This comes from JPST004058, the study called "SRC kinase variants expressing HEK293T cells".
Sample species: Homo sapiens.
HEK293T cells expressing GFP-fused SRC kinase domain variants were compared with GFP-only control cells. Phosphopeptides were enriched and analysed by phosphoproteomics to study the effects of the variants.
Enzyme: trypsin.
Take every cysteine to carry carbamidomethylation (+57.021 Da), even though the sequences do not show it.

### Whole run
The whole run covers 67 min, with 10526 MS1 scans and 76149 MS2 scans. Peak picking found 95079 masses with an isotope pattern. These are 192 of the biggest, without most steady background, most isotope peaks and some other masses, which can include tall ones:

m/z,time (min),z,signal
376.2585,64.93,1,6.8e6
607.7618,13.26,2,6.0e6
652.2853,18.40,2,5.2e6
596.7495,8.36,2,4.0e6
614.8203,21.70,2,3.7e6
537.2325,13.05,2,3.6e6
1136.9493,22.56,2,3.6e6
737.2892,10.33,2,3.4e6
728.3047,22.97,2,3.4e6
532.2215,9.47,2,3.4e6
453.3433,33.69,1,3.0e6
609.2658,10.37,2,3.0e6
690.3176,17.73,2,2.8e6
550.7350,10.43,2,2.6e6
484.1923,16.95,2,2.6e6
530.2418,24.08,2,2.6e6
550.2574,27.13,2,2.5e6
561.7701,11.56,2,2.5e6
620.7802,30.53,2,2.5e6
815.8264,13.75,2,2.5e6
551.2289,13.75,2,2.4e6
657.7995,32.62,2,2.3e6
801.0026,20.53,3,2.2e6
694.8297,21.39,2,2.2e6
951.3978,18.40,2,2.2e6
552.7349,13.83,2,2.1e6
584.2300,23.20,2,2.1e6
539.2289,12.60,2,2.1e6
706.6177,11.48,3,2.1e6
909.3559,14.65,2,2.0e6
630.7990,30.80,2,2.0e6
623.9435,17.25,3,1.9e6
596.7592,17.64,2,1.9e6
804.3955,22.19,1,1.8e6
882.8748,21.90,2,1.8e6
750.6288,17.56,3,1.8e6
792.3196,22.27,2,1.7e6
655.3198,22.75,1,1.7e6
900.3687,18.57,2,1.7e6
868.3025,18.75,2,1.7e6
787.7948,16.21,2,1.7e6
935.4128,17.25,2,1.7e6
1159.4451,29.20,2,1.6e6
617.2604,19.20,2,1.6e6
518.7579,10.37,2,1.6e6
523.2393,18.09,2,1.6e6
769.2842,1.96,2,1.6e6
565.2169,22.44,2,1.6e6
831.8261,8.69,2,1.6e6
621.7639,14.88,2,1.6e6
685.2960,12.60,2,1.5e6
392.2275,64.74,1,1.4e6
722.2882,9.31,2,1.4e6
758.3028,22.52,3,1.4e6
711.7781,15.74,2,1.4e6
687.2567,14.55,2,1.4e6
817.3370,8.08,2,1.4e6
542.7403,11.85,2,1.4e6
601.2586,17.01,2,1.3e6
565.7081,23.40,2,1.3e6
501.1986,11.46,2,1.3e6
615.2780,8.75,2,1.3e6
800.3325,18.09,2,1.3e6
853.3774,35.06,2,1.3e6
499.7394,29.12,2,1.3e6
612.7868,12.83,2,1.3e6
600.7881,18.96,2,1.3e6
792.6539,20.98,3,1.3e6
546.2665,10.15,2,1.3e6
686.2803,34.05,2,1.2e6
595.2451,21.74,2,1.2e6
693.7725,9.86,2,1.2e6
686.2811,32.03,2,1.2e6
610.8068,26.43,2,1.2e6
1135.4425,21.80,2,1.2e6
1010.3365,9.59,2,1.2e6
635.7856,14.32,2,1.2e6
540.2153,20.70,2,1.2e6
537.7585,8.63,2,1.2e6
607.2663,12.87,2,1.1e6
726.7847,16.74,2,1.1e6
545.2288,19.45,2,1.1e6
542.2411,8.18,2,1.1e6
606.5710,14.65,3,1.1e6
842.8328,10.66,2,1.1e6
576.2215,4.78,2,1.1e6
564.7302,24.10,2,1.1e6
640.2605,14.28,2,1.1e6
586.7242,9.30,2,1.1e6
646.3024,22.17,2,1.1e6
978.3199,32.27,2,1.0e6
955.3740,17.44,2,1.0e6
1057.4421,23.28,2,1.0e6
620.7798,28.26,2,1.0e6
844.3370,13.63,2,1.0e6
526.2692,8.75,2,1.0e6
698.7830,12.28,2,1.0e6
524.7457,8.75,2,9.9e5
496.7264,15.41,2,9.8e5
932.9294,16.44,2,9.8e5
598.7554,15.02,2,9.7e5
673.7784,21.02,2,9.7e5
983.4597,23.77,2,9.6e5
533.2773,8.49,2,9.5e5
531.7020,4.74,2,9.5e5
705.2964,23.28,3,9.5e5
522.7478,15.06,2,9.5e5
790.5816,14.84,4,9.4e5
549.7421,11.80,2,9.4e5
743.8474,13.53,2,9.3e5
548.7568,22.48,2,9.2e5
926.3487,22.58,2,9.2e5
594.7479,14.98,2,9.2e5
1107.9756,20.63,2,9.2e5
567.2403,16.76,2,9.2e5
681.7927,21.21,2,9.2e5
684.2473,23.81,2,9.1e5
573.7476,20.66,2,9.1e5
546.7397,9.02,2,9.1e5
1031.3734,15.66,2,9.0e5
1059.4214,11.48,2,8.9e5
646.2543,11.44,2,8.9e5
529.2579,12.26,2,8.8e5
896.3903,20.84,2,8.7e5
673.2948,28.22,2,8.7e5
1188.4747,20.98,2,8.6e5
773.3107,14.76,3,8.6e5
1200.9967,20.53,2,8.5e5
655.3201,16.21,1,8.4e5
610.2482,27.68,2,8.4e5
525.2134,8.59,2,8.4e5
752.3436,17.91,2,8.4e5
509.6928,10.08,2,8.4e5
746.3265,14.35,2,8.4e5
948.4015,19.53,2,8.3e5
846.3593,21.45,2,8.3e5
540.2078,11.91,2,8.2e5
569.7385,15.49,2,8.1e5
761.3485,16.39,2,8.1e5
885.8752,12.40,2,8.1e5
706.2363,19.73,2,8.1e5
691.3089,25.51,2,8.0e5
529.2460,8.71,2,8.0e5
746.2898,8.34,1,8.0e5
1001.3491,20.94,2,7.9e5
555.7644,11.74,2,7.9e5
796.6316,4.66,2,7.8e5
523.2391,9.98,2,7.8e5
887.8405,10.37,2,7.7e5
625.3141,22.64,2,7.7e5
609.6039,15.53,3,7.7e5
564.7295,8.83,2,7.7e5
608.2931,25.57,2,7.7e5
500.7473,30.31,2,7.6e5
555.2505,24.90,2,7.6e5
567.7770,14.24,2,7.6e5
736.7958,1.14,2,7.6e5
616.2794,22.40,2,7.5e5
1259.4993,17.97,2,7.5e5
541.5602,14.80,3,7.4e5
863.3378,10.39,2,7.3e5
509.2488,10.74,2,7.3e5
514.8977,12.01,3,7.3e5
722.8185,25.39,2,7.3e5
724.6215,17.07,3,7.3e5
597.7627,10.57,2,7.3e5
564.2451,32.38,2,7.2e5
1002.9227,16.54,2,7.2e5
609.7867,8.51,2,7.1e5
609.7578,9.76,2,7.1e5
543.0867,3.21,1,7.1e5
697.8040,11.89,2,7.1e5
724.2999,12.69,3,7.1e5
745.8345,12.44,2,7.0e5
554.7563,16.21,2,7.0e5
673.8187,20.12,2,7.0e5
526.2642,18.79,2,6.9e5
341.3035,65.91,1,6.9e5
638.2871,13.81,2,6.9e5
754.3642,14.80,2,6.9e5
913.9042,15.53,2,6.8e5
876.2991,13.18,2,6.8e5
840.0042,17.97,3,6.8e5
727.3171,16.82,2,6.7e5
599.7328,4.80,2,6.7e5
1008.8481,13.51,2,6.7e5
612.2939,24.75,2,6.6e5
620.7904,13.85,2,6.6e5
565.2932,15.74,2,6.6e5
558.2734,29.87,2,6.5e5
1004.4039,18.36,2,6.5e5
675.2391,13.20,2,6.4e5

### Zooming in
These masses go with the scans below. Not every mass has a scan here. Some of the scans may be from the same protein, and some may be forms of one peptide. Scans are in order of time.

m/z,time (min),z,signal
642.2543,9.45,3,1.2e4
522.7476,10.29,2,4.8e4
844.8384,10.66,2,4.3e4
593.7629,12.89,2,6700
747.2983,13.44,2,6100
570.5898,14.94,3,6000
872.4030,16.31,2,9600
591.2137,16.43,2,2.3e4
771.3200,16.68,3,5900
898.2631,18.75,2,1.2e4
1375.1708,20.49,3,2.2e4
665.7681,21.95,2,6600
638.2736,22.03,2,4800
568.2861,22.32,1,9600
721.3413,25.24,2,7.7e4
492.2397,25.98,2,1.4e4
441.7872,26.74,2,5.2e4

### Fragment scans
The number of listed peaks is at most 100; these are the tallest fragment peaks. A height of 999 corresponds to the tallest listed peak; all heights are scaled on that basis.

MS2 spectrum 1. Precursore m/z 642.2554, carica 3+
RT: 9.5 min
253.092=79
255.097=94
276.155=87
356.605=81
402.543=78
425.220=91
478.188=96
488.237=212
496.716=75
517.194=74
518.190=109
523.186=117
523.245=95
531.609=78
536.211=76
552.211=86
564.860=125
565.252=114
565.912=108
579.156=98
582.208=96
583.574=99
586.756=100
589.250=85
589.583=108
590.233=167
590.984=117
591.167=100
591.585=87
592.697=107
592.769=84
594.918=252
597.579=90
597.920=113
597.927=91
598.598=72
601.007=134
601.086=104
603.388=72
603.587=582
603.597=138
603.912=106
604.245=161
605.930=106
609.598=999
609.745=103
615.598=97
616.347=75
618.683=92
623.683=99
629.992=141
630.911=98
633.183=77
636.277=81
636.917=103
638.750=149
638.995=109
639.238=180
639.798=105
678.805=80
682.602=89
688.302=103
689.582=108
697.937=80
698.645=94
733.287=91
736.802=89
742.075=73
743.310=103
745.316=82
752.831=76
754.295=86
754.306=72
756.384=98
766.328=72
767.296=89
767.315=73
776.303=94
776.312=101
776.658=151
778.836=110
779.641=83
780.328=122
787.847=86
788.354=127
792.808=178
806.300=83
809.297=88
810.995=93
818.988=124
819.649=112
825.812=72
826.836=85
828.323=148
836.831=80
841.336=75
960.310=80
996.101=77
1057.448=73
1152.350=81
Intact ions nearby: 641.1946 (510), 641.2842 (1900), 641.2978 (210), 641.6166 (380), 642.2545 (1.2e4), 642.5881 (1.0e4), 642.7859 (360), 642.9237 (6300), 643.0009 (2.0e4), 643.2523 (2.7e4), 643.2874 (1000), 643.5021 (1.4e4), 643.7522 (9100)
Fragment matches: 253.09 b2; 276.16 y2; 488.24 y4; 582.21 b5; 603.91 y16³⁺; 604.25 y16³⁺ iso1; 609.60 parent-H3PO4³⁺; 639.24 b6; 736.80 y13²⁺; 756.38 y7-H3PO4; 776.31 b15-H3PO4²⁺; 780.33 y6-NH3; 787.85 y15-H3PO4²⁺; 788.35 y15-H3PO4²⁺ iso1; 792.81 y14-NH3²⁺; 809.30 b8-H2O; 828.32 y15-NH3²⁺; 836.83 y15²⁺
Peptide: DHAEEGTSEDGT[Phospho]KPDEK (0.50); alternatively DHAEEGTS[Phospho]EDGTKPDEK (0.20); alternatively DHAEEGT[Phospho]SEDGTKPDEK (0.15)
From: G patch domain-containing protein 8 (GPATCH8, Q9UKJ3)

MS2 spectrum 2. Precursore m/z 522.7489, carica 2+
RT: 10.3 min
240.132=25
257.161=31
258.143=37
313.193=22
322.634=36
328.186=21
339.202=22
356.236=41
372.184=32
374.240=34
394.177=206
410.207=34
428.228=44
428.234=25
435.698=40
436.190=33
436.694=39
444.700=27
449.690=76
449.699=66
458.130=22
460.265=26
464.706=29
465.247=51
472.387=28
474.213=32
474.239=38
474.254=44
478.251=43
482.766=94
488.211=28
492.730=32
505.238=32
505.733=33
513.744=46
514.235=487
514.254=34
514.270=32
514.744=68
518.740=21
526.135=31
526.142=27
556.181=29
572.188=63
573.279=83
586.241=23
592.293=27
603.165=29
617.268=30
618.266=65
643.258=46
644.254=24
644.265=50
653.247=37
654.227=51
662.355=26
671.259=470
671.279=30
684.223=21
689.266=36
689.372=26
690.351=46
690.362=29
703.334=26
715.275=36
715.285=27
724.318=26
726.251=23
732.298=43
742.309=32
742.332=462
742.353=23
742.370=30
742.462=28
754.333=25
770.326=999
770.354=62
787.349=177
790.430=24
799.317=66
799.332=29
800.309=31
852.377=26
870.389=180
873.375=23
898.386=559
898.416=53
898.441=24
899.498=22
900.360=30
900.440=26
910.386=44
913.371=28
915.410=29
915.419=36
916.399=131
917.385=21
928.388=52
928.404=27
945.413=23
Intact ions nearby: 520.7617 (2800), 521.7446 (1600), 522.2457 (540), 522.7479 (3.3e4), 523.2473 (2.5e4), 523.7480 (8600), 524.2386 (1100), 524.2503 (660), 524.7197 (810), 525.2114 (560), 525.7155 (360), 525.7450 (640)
Fragment matches: 257.16 y2-H2O; 258.14 y2-NH3; 313.19 b3; 374.24 y3; 410.21 b4-H2O; 428.23 b4; 435.70 y6-H2O²⁺; 436.19 y6-NH3²⁺; 444.70 y6²⁺; 449.69 b7²⁺; 458.13 DY[Phospho]V internal; 464.71 y7-NH3²⁺; 513.74 parent-H2O²⁺; 514.24 parent-NH3²⁺; 572.19 GRDY[Phospho] internal; 617.27 y4; 643.26 a5; 653.25 b5-H2O; 654.23 b5-NH3; 671.26 b5; 715.28 y5-NH3; 732.30 y5; 742.33 a6; 770.33 b6; 870.39 y6-H2O; 898.39 b7; 928.39 y7-NH3; 945.41 y7
Peptide: VGRDY[Phospho]VQK (0.99)
From: Myosin-9 (MYH9, P35579) (or a close relative)

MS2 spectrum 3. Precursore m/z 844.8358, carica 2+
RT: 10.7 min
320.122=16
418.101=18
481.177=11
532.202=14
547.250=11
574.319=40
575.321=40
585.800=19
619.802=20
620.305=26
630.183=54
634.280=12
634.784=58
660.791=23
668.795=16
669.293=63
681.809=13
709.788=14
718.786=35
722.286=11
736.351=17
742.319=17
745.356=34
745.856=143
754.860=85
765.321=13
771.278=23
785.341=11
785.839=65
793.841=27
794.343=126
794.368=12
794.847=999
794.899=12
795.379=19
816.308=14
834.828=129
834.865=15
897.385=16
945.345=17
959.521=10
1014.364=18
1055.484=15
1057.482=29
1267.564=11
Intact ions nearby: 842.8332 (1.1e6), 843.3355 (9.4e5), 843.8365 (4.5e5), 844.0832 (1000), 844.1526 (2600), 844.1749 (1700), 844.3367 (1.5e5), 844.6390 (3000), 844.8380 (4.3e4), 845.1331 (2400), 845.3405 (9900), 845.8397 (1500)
Fragment matches: 1267.56 y12-H3PO4
Peptide: S[Phospho]RSESETS[Phospho]TM[Oxidation]AAKK (0.10); alternatively SRSESET[Phospho]S[Phospho]TM[Oxidation]AAKK (0.10); alternatively S[Phospho]RSESETST[Phospho]M[Oxidation]AAKK (0.05)
From: Protein ARK2N (ARK2N, Q96B23), if the peptide is right

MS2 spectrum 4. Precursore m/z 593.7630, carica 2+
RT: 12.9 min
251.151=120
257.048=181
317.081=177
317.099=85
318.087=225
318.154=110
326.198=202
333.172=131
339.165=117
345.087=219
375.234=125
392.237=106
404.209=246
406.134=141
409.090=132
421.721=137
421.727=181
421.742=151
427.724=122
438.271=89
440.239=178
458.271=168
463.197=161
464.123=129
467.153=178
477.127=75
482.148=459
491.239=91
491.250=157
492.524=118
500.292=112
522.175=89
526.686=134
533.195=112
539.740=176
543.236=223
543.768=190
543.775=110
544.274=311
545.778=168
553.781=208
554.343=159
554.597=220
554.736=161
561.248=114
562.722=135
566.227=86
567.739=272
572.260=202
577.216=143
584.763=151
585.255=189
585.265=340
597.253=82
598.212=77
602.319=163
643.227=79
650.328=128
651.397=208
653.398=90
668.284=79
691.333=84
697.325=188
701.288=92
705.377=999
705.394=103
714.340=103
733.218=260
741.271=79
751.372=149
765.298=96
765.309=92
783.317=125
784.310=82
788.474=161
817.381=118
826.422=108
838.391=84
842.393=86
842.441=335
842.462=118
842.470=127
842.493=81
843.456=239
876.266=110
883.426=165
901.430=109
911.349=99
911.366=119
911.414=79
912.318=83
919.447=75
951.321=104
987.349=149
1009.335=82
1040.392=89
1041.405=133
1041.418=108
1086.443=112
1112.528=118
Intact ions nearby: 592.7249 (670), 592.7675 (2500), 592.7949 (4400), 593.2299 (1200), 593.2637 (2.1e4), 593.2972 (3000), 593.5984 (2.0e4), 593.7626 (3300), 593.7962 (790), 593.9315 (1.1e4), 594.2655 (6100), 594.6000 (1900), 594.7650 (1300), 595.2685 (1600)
Fragment matches: 333.17 y3; 345.09 b2; 404.21 y4; 421.72 y8²⁺; 482.15 b3; 491.25 y5; 543.24 y9²⁺; 577.22 b4-H2O; 584.76 parent-H2O²⁺; 585.26 parent-NH3²⁺; 705.38 y7; 765.30 b6-H2O; 783.32 b6; 842.44 y8; 911.37 b8; 1040.39 b9
Peptide: TY[Phospho]HLTSAGEK (0.99)
From: U11/U12 small nuclear ribonucleoprotein 25 kDa protein (SNRNP25, Q9BV90)

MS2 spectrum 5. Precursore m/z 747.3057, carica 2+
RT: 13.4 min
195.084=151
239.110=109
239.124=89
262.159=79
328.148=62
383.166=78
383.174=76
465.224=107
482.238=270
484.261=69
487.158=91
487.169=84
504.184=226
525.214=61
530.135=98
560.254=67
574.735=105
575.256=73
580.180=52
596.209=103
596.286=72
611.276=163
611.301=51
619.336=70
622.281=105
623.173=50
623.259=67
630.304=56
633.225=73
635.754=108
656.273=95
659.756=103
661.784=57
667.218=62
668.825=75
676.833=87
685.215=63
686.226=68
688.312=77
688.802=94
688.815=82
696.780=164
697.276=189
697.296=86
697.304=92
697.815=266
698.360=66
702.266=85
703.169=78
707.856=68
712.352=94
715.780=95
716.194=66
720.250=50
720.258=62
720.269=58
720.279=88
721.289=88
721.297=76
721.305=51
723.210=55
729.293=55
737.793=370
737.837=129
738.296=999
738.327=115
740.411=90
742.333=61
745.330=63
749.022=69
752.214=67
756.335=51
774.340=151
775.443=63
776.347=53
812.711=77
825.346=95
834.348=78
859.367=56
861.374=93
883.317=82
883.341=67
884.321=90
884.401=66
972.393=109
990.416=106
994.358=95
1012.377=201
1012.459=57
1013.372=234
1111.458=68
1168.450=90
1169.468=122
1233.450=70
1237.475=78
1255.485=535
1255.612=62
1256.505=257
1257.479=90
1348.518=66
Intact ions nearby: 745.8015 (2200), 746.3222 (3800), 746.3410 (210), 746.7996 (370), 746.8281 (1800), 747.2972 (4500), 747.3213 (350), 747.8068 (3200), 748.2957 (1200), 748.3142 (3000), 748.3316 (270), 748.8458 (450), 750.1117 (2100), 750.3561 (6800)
Fragment matches: 239.11 b2; 383.17 b4; 482.24 b5; 487.16 y3-NH3; 504.18 y3; 611.28 b6; 623.17 YSEY[Phospho] internal; 633.23 y4; 696.78 y11²⁺; 697.28 y11²⁺ iso1; 720.26 y5; 738.30 parent-H2O²⁺; 756.34 b7-H2O; 774.34 b7; 861.37 b8; 883.32 y6; 884.32 y6 iso1; 972.39 b9-H2O; 990.42 b9; 994.36 y7-H2O; 1012.38 y7; 1013.37 y7 iso1; 1168.45 y9; 1233.45 b10; 1237.48 y10-H2O; 1255.49 y10
Peptide: THSGVEYSEY[Phospho]NK (0.99)
From: Zinc finger protein 1 homolog (ZFP1, Q6P2D0)

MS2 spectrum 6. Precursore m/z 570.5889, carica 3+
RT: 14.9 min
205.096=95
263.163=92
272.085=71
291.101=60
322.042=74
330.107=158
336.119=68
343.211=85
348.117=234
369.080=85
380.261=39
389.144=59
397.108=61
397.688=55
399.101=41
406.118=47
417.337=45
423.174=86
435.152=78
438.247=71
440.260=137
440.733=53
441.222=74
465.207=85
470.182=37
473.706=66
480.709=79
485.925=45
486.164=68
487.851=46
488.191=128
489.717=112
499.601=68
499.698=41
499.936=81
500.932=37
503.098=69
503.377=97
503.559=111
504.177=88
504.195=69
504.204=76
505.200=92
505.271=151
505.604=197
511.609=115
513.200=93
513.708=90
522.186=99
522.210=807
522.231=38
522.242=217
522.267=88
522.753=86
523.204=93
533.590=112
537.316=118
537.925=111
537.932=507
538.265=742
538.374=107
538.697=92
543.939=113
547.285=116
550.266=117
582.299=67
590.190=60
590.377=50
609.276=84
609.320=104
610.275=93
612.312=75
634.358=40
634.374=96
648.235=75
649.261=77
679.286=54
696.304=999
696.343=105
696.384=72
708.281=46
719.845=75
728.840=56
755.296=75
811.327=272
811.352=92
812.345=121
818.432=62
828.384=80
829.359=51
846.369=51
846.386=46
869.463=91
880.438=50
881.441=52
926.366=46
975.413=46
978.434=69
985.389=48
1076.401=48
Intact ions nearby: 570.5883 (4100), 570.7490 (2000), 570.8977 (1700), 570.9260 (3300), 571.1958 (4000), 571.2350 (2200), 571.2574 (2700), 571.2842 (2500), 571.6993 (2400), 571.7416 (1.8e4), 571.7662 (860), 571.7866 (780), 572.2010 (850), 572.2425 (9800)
Fragment matches: 343.21 y3; 369.08 b3; 397.69 b6²⁺; 440.26 y4; 489.72 b8-H3PO4²⁺; 537.32 y5; 537.93 parent-H3PO4³⁺; 538.27 parent-H3PO4³⁺ iso1; 538.70 b8²⁺; 634.37 y6; 696.38 b6-H3PO4; 818.43 y8-H3PO4; 978.43 b8-H3PO4; 1076.40 b8
Peptide: S[Phospho]NSLRRDS[Phospho]PPPPAR (0.55); alternatively SNS[Phospho]LRRDS[Phospho]PPPPAR (0.30); alternatively S[Phospho]NS[Phospho]LRRDSPPPPAR (0.05)
From: Serine/threonine-protein kinase PAK 4 (PAK4, O96013)

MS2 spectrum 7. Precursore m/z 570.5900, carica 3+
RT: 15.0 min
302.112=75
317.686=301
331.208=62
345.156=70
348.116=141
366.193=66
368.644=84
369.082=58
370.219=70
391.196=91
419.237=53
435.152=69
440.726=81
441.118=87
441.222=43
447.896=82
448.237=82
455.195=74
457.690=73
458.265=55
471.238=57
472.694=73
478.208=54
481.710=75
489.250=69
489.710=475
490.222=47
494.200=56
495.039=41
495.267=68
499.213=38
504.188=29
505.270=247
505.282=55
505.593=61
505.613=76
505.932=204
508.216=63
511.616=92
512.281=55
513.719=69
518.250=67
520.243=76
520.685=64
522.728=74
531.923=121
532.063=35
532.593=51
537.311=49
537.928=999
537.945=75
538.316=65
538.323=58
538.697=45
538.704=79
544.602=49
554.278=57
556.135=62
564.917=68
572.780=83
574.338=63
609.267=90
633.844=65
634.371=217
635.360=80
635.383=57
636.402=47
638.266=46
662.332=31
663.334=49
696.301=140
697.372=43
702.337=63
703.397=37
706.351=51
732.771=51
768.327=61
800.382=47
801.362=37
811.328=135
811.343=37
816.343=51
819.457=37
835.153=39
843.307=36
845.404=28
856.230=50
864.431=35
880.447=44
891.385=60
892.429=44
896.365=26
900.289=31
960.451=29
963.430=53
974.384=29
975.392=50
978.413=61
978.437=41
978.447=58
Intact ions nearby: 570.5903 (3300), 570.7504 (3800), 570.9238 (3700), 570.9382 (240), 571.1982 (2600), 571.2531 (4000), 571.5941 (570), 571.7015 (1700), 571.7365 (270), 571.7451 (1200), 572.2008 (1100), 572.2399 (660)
Fragment matches: 317.69 y6²⁺; 369.08 b3; 447.90 y11³⁺; 455.20 b7²⁺; 489.71 b8-H3PO4²⁺; 537.31 y5; 537.93 parent-H3PO4³⁺; 538.70 b8²⁺; 564.92 parent-NH3³⁺; 634.37 y6; 638.27 b5; 662.33 y11-H2O²⁺; 703.40 y7-H3PO4; 706.35 y12-NH3²⁺; 768.33 b13²⁺; 801.36 y7; 891.39 b7-H2O; 978.41 b8-H3PO4
Peptide: S[Phospho]NSLRRDS[Phospho]PPPPAR (0.65); alternatively SNS[Phospho]LRRDS[Phospho]PPPPAR (0.20)
From: Serine/threonine-protein kinase PAK 4 (PAK4, O96013)

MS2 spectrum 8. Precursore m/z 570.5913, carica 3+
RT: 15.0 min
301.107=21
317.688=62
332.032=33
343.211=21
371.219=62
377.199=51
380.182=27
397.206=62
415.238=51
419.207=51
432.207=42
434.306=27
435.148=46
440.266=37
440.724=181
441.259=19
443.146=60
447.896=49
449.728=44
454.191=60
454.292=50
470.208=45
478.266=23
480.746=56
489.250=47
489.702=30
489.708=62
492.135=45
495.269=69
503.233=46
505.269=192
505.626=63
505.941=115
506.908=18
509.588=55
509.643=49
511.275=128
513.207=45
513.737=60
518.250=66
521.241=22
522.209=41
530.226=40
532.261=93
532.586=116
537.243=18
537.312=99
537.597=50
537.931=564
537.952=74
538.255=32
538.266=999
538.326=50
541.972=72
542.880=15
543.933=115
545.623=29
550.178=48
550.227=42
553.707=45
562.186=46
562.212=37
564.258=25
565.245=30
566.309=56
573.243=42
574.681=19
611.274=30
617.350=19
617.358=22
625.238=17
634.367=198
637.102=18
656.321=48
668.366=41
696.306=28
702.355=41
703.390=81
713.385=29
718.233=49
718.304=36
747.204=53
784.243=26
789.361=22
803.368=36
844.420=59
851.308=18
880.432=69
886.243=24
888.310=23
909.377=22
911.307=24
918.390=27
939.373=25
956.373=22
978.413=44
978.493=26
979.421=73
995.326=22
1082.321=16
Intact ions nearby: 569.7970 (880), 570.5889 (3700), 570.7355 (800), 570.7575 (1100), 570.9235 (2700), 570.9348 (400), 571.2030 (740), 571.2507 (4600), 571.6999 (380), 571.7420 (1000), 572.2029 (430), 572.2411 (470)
Fragment matches: 317.69 y6²⁺; 343.21 y3; 440.27 y4; 447.90 y11³⁺; 489.71 b8-H3PO4²⁺; 537.31 y5; 537.93 parent-H3PO4³⁺; 538.27 parent-H3PO4³⁺ iso1; 617.35 y6-NH3; 634.37 y6; 703.39 y7-H3PO4; 909.38 b7; 978.41 b8-H3PO4
Peptide: S[Phospho]NSLRRDS[Phospho]PPPPAR (0.65); alternatively SNS[Phospho]LRRDS[Phospho]PPPPAR (0.10); alternatively S[Phospho]NS[Phospho]LRRDSPPPPAR (0.10)
From: Serine/threonine-protein kinase PAK 4 (PAK4, O96013)

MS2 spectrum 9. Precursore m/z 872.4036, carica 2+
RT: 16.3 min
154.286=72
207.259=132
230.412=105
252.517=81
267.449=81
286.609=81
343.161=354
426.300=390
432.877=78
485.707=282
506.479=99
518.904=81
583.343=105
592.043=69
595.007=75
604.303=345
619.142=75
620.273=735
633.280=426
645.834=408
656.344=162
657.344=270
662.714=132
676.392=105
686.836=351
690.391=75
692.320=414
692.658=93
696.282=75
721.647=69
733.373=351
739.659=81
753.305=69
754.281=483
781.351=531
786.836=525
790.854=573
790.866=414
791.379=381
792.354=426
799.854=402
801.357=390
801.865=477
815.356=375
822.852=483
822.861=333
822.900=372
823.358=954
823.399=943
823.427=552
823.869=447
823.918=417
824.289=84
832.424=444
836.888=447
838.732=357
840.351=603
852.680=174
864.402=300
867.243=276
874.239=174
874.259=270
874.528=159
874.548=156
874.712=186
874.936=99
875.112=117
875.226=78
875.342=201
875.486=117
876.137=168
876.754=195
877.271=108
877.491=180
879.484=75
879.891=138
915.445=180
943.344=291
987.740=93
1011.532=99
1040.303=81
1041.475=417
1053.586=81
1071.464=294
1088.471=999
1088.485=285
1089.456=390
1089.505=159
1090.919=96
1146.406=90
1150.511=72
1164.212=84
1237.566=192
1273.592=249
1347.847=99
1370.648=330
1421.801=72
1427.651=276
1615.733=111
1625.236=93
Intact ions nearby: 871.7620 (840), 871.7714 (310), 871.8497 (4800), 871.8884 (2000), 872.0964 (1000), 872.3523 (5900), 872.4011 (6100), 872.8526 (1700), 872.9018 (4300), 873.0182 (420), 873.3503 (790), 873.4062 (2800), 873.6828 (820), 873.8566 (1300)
Fragment matches: 656.34 b8; 792.35 y15-H2O²⁺; 823.40 b10-NH3; 823.43 parent-H3PO4²⁺; 836.89 y16²⁺; 1071.46 y9-NH3; 1088.47 y9; 1273.59 y11; 1370.65 y12; 1427.65 y13
Peptide: AASSGPGKPSGLQY[Phospho]ESK (0.90)
From: BRD4-interacting chromatin-remodeling complex-associated protein (BICRA, Q9NZM4)

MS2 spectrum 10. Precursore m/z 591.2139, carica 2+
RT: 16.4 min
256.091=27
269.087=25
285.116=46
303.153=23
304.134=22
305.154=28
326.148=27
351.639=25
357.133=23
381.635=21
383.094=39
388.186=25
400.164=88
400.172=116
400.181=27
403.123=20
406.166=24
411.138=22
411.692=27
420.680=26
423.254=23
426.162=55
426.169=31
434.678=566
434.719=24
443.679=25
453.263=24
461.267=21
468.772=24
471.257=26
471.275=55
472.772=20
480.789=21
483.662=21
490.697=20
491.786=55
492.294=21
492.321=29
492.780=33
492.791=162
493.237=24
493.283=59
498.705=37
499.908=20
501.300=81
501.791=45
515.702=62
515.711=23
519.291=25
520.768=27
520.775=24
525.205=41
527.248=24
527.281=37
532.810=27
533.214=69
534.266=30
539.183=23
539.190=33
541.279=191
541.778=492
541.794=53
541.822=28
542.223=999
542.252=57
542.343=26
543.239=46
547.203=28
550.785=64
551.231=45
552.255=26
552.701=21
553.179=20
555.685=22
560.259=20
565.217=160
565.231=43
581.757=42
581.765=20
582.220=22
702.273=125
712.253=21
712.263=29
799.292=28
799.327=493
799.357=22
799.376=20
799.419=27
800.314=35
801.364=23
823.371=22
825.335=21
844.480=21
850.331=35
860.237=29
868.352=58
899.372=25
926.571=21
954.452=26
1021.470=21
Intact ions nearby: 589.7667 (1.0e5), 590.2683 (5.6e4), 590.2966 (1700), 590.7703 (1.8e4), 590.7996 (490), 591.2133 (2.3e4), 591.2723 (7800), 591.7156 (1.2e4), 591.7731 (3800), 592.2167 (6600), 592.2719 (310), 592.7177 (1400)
Fragment matches: 285.12 b3-H3PO4; 351.64 y4²⁺; 381.64 b6-H3PO4²⁺; 383.09 b3; 400.17 y5²⁺; 434.68 y6-H3PO4²⁺; 483.66 y6²⁺; 498.71 y7-H3PO4²⁺; 539.18 y7-NH3²⁺; 542.22 parent-H3PO4²⁺; 547.20 y3-H2O; 565.22 y3; 702.27 y4; 799.33 y5; 860.24 b6; 868.35 y6-H3PO4
Peptide: SQS[Phospho]PHY[Phospho]FR (0.99)
From: G patch domain-containing protein 8 (GPATCH8, Q9UKJ3)

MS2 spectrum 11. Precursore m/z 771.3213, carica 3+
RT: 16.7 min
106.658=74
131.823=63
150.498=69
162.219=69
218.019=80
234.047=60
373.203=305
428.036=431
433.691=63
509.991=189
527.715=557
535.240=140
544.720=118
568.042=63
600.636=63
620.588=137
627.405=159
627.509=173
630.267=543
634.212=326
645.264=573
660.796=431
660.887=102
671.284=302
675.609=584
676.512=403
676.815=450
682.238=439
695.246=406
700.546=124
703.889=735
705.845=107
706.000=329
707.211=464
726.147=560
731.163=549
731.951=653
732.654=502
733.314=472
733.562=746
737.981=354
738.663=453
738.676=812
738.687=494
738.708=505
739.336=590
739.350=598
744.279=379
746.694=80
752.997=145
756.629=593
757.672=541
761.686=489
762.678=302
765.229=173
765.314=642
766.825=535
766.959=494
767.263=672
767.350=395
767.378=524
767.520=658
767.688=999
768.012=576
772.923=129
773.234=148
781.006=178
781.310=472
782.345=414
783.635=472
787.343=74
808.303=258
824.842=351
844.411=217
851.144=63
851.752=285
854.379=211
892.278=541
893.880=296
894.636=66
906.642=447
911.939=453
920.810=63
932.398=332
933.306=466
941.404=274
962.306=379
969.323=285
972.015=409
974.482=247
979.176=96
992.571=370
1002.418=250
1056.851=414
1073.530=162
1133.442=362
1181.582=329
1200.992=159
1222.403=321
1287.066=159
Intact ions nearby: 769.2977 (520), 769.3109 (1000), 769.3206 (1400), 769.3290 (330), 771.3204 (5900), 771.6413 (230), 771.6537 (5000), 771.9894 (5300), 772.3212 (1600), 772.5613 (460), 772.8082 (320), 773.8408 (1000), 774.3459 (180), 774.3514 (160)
Fragment matches: 527.72 b9²⁺; 738.66 parent-H3PO4³⁺; 739.35 y6; 765.31 parent-H2O³⁺; 854.38 y7; 941.40 y8; 1073.53 y10-H3PO4
Peptide: RDSSES[Phospho]QLASTESDKPT[Phospho]TGR (0.25); alternatively RDSSES[Phospho]QLASTESDKPTT[Phospho]GR (0.15); alternatively RDSSESQLAS[Phospho]TESDKPT[Phospho]TGR (0.10); alternatively RDSS[Phospho]ESQLASTESDKPT[Phospho]TGR (0.10)
From: Protein ARK2N (ARK2N, Q96B23), if the peptide is right

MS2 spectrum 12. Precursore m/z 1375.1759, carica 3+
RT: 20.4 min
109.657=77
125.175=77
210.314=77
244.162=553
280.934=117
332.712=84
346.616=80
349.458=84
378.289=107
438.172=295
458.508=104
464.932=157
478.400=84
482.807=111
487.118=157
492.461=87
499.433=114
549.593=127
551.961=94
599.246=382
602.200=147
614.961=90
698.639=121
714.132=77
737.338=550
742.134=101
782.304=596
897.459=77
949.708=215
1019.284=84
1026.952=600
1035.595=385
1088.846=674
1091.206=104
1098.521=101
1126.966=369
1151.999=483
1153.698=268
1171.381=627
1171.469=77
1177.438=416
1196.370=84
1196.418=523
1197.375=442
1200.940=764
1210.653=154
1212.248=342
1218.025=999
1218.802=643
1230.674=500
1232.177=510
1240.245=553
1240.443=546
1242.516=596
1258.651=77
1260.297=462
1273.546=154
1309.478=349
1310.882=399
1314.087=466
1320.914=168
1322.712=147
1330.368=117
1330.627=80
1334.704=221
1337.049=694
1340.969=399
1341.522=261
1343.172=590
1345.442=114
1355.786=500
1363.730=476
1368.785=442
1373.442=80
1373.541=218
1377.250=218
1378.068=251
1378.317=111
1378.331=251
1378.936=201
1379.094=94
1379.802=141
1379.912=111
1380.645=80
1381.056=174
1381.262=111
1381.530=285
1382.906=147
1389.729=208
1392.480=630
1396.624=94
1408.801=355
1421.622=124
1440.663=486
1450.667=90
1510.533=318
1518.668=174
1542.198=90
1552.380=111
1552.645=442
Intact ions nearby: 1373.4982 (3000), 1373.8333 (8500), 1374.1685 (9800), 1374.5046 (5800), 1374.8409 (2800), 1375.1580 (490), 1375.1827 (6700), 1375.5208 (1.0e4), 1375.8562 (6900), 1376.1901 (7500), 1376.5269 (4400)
Fragment matches: no ion series assigned
Peptide: unidentified

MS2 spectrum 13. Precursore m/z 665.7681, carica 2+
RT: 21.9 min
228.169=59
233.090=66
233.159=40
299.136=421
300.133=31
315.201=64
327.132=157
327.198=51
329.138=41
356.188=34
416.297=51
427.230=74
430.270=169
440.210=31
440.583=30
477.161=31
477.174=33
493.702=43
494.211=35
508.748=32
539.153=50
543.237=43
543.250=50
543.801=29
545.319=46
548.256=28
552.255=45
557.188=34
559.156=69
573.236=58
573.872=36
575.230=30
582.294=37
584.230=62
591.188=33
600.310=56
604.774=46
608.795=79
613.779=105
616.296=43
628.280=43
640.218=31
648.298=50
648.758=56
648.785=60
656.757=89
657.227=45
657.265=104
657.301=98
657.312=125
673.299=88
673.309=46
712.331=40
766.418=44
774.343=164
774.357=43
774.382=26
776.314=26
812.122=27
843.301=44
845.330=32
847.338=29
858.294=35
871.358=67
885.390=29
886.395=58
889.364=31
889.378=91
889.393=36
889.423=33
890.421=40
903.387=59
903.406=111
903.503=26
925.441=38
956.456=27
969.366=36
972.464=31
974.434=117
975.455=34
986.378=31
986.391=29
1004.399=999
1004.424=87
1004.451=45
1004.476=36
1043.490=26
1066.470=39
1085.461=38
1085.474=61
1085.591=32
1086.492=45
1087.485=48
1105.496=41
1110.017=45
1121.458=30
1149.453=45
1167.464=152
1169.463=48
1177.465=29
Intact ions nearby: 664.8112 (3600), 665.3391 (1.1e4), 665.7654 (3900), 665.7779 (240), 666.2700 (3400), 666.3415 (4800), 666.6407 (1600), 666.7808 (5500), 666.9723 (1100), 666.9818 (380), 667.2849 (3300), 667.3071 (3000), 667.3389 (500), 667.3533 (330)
Fragment matches: 228.17 y2-H2O; 299.14 a2; 315.20 y3-H2O; 327.13 b2; 430.27 y4; 493.70 y8-H2O²⁺; 557.19 b4; 575.23 y9-H2O²⁺; 584.23 y9²⁺; 640.22 b5-H2O; 656.76 parent-H2O²⁺; 657.27 parent-NH3²⁺; 673.30 y5; 774.34 y6; 871.36 y7-H2O; 889.36 y7; 986.39 y8-H2O; 1004.40 y8; 1149.45 y9-H2O; 1167.46 y9
Peptide: YYDDTY[Phospho]PSVK (0.99)
From: Coatomer subunit zeta-1 (COPZ1, P61923)

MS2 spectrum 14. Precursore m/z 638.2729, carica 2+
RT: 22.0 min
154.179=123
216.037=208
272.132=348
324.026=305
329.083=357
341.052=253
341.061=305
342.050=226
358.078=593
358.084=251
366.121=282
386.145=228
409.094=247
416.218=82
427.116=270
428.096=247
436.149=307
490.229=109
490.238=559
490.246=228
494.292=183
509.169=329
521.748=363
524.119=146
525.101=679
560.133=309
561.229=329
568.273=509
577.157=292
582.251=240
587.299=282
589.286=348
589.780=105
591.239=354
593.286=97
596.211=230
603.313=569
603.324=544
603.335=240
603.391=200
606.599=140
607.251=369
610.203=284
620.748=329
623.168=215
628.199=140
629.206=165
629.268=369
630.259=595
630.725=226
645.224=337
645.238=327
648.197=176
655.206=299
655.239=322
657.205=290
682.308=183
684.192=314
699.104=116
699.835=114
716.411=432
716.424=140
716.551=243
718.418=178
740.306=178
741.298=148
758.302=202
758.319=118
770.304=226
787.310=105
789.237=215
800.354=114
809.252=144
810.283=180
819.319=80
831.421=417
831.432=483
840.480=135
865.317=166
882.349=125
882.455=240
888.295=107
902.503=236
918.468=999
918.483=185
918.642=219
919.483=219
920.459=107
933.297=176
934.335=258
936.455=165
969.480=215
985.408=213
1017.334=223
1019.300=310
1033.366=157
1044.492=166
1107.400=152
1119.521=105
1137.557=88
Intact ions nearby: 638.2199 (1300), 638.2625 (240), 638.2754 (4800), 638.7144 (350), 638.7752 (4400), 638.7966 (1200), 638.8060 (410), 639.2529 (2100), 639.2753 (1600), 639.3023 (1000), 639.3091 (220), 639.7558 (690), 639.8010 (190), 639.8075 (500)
Fragment matches: 272.13 y2-NH3; 341.05 b2-NH3; 358.08 b2; 416.22 y7²⁺; 490.24 y4; 560.13 b4; 589.29 parent-H3PO4²⁺; 603.32 y5; 629.27 parent-H2O²⁺; 655.21 b5-H2O; 716.41 y6; 831.43 y7; 882.35 b7-H2O; 918.47 y8
Peptide: Y[Phospho]NSDLLNSNR (0.99)
From: Zinc finger protein 1 homolog (ZFP1, Q6P2D0)

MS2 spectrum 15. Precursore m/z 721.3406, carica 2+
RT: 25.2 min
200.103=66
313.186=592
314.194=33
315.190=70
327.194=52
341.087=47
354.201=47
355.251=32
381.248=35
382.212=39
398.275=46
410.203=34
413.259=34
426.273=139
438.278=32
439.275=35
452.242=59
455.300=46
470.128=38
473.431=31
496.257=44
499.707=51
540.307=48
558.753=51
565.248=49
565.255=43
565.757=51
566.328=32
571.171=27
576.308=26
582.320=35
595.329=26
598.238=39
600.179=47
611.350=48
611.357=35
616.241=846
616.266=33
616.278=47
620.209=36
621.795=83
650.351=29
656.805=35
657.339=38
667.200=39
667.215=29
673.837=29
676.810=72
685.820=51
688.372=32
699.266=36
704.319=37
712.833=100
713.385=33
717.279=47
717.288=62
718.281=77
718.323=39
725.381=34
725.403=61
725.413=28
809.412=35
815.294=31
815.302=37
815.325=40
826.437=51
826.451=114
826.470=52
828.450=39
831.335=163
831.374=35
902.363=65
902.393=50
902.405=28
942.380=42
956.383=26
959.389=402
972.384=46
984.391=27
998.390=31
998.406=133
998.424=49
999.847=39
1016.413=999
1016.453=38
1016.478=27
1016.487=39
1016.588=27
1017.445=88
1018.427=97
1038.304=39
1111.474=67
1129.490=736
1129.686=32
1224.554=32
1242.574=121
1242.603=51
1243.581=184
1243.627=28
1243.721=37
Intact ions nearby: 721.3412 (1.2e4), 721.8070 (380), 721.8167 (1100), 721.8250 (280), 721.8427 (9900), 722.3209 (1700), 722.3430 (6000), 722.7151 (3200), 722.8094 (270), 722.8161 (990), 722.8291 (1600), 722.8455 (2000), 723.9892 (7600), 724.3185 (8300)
Fragment matches: 200.10 b2; 313.19 b3; 341.09 PY[Phospho] internal; 398.28 a4; 426.27 b4; 470.13 PY[Phospho]E internal; 499.71 y9-H2O²⁺; 540.31 b6; 565.25 y10²⁺; 598.24 y4-H2O; 611.35 b7; 616.24 y4; 621.80 y11²⁺; 676.81 y12-H2O²⁺; 685.82 y12²⁺; 699.27 y5-H2O; 712.83 parent-NH3²⁺; 717.29 y5; 725.40 b8; 809.41 b9-NH3; 826.44 b9; 831.34 y6; 902.36 y7; 959.39 y8; 998.41 y9-H2O; 1016.41 y9; 1111.47 y10-H2O; 1129.49 y10; 1224.55 y11-H2O; 1242.57 y11; 1243.58 y11 iso1
Peptide: AQILGGANTPY[Phospho]EK (0.99)
From: Ubiquitin-conjugating enzyme E2 T (UBE2T, Q9NPD8)

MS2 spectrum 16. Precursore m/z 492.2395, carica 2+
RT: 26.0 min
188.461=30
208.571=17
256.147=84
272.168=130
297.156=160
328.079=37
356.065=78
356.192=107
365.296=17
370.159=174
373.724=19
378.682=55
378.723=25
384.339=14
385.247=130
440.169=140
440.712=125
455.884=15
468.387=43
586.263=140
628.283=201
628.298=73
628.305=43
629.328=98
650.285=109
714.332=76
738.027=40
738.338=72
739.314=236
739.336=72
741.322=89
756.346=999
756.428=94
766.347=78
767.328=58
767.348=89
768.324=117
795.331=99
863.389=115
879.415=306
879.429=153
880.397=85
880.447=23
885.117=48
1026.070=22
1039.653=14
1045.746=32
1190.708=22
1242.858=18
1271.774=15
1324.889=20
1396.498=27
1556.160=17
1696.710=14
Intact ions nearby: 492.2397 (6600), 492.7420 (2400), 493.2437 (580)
Fragment matches: 272.17 y2; 356.19 b3; 370.16 y5-NH3²⁺; 378.68 y5²⁺; 628.28 y4; 739.31 y5-NH3; 756.35 y5
Peptide: NLQY[Phospho]LPR (0.95)
From: Lysine-specific demethylase 9 (RSBN1, Q5VWQ0) (or a close relative)

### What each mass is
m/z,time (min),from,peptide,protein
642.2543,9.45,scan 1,DHAEEGTSEDGT[Phospho]KPDEK (site uncertain),GPATCH8
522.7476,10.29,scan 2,VGRDY[Phospho]VQK,MYH9 (or a close relative)
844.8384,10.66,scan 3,S[Phospho]RSESETS[Phospho]TM[Oxidation]AAKK (only a guess),"ARK2N, if the peptide is right"
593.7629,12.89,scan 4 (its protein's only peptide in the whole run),TY[Phospho]HLTSAGEK,SNRNP25 (rests on one peptide)
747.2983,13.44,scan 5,THSGVEYSEY[Phospho]NK,ZFP1
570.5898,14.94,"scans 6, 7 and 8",S[Phospho]NSLRRDS[Phospho]PPPPAR (site uncertain),PAK4
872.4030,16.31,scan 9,AASSGPGKPSGLQY[Phospho]ESK,BICRA
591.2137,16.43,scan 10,SQS[Phospho]PHY[Phospho]FR,GPATCH8
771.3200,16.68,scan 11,RDSSES[Phospho]QLASTESDKPT[Phospho]TGR (only a guess),"ARK2N, if the peptide is right"
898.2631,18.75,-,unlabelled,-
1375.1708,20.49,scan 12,unlabelled,-
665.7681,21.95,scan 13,YYDDTY[Phospho]PSVK,COPZ1
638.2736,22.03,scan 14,Y[Phospho]NSDLLNSNR,ZFP1
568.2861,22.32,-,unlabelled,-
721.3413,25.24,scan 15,AQILGGANTPY[Phospho]EK,UBE2T
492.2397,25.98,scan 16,NLQY[Phospho]LPR,RSBN1 (or a close relative)
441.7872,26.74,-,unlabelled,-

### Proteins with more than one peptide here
- Scans 1 and 10: 2 peptides of G patch domain-containing protein 8 (GPATCH8, Q9UKJ3). These scans cover residues 321-337 and 1033-1040 of its 1502 residues.
- Scans 5 and 14: 2 peptides of Zinc finger protein 1 homolog (ZFP1, Q6P2D0). These scans cover residues 115-124 and 149-160 of its 407 residues.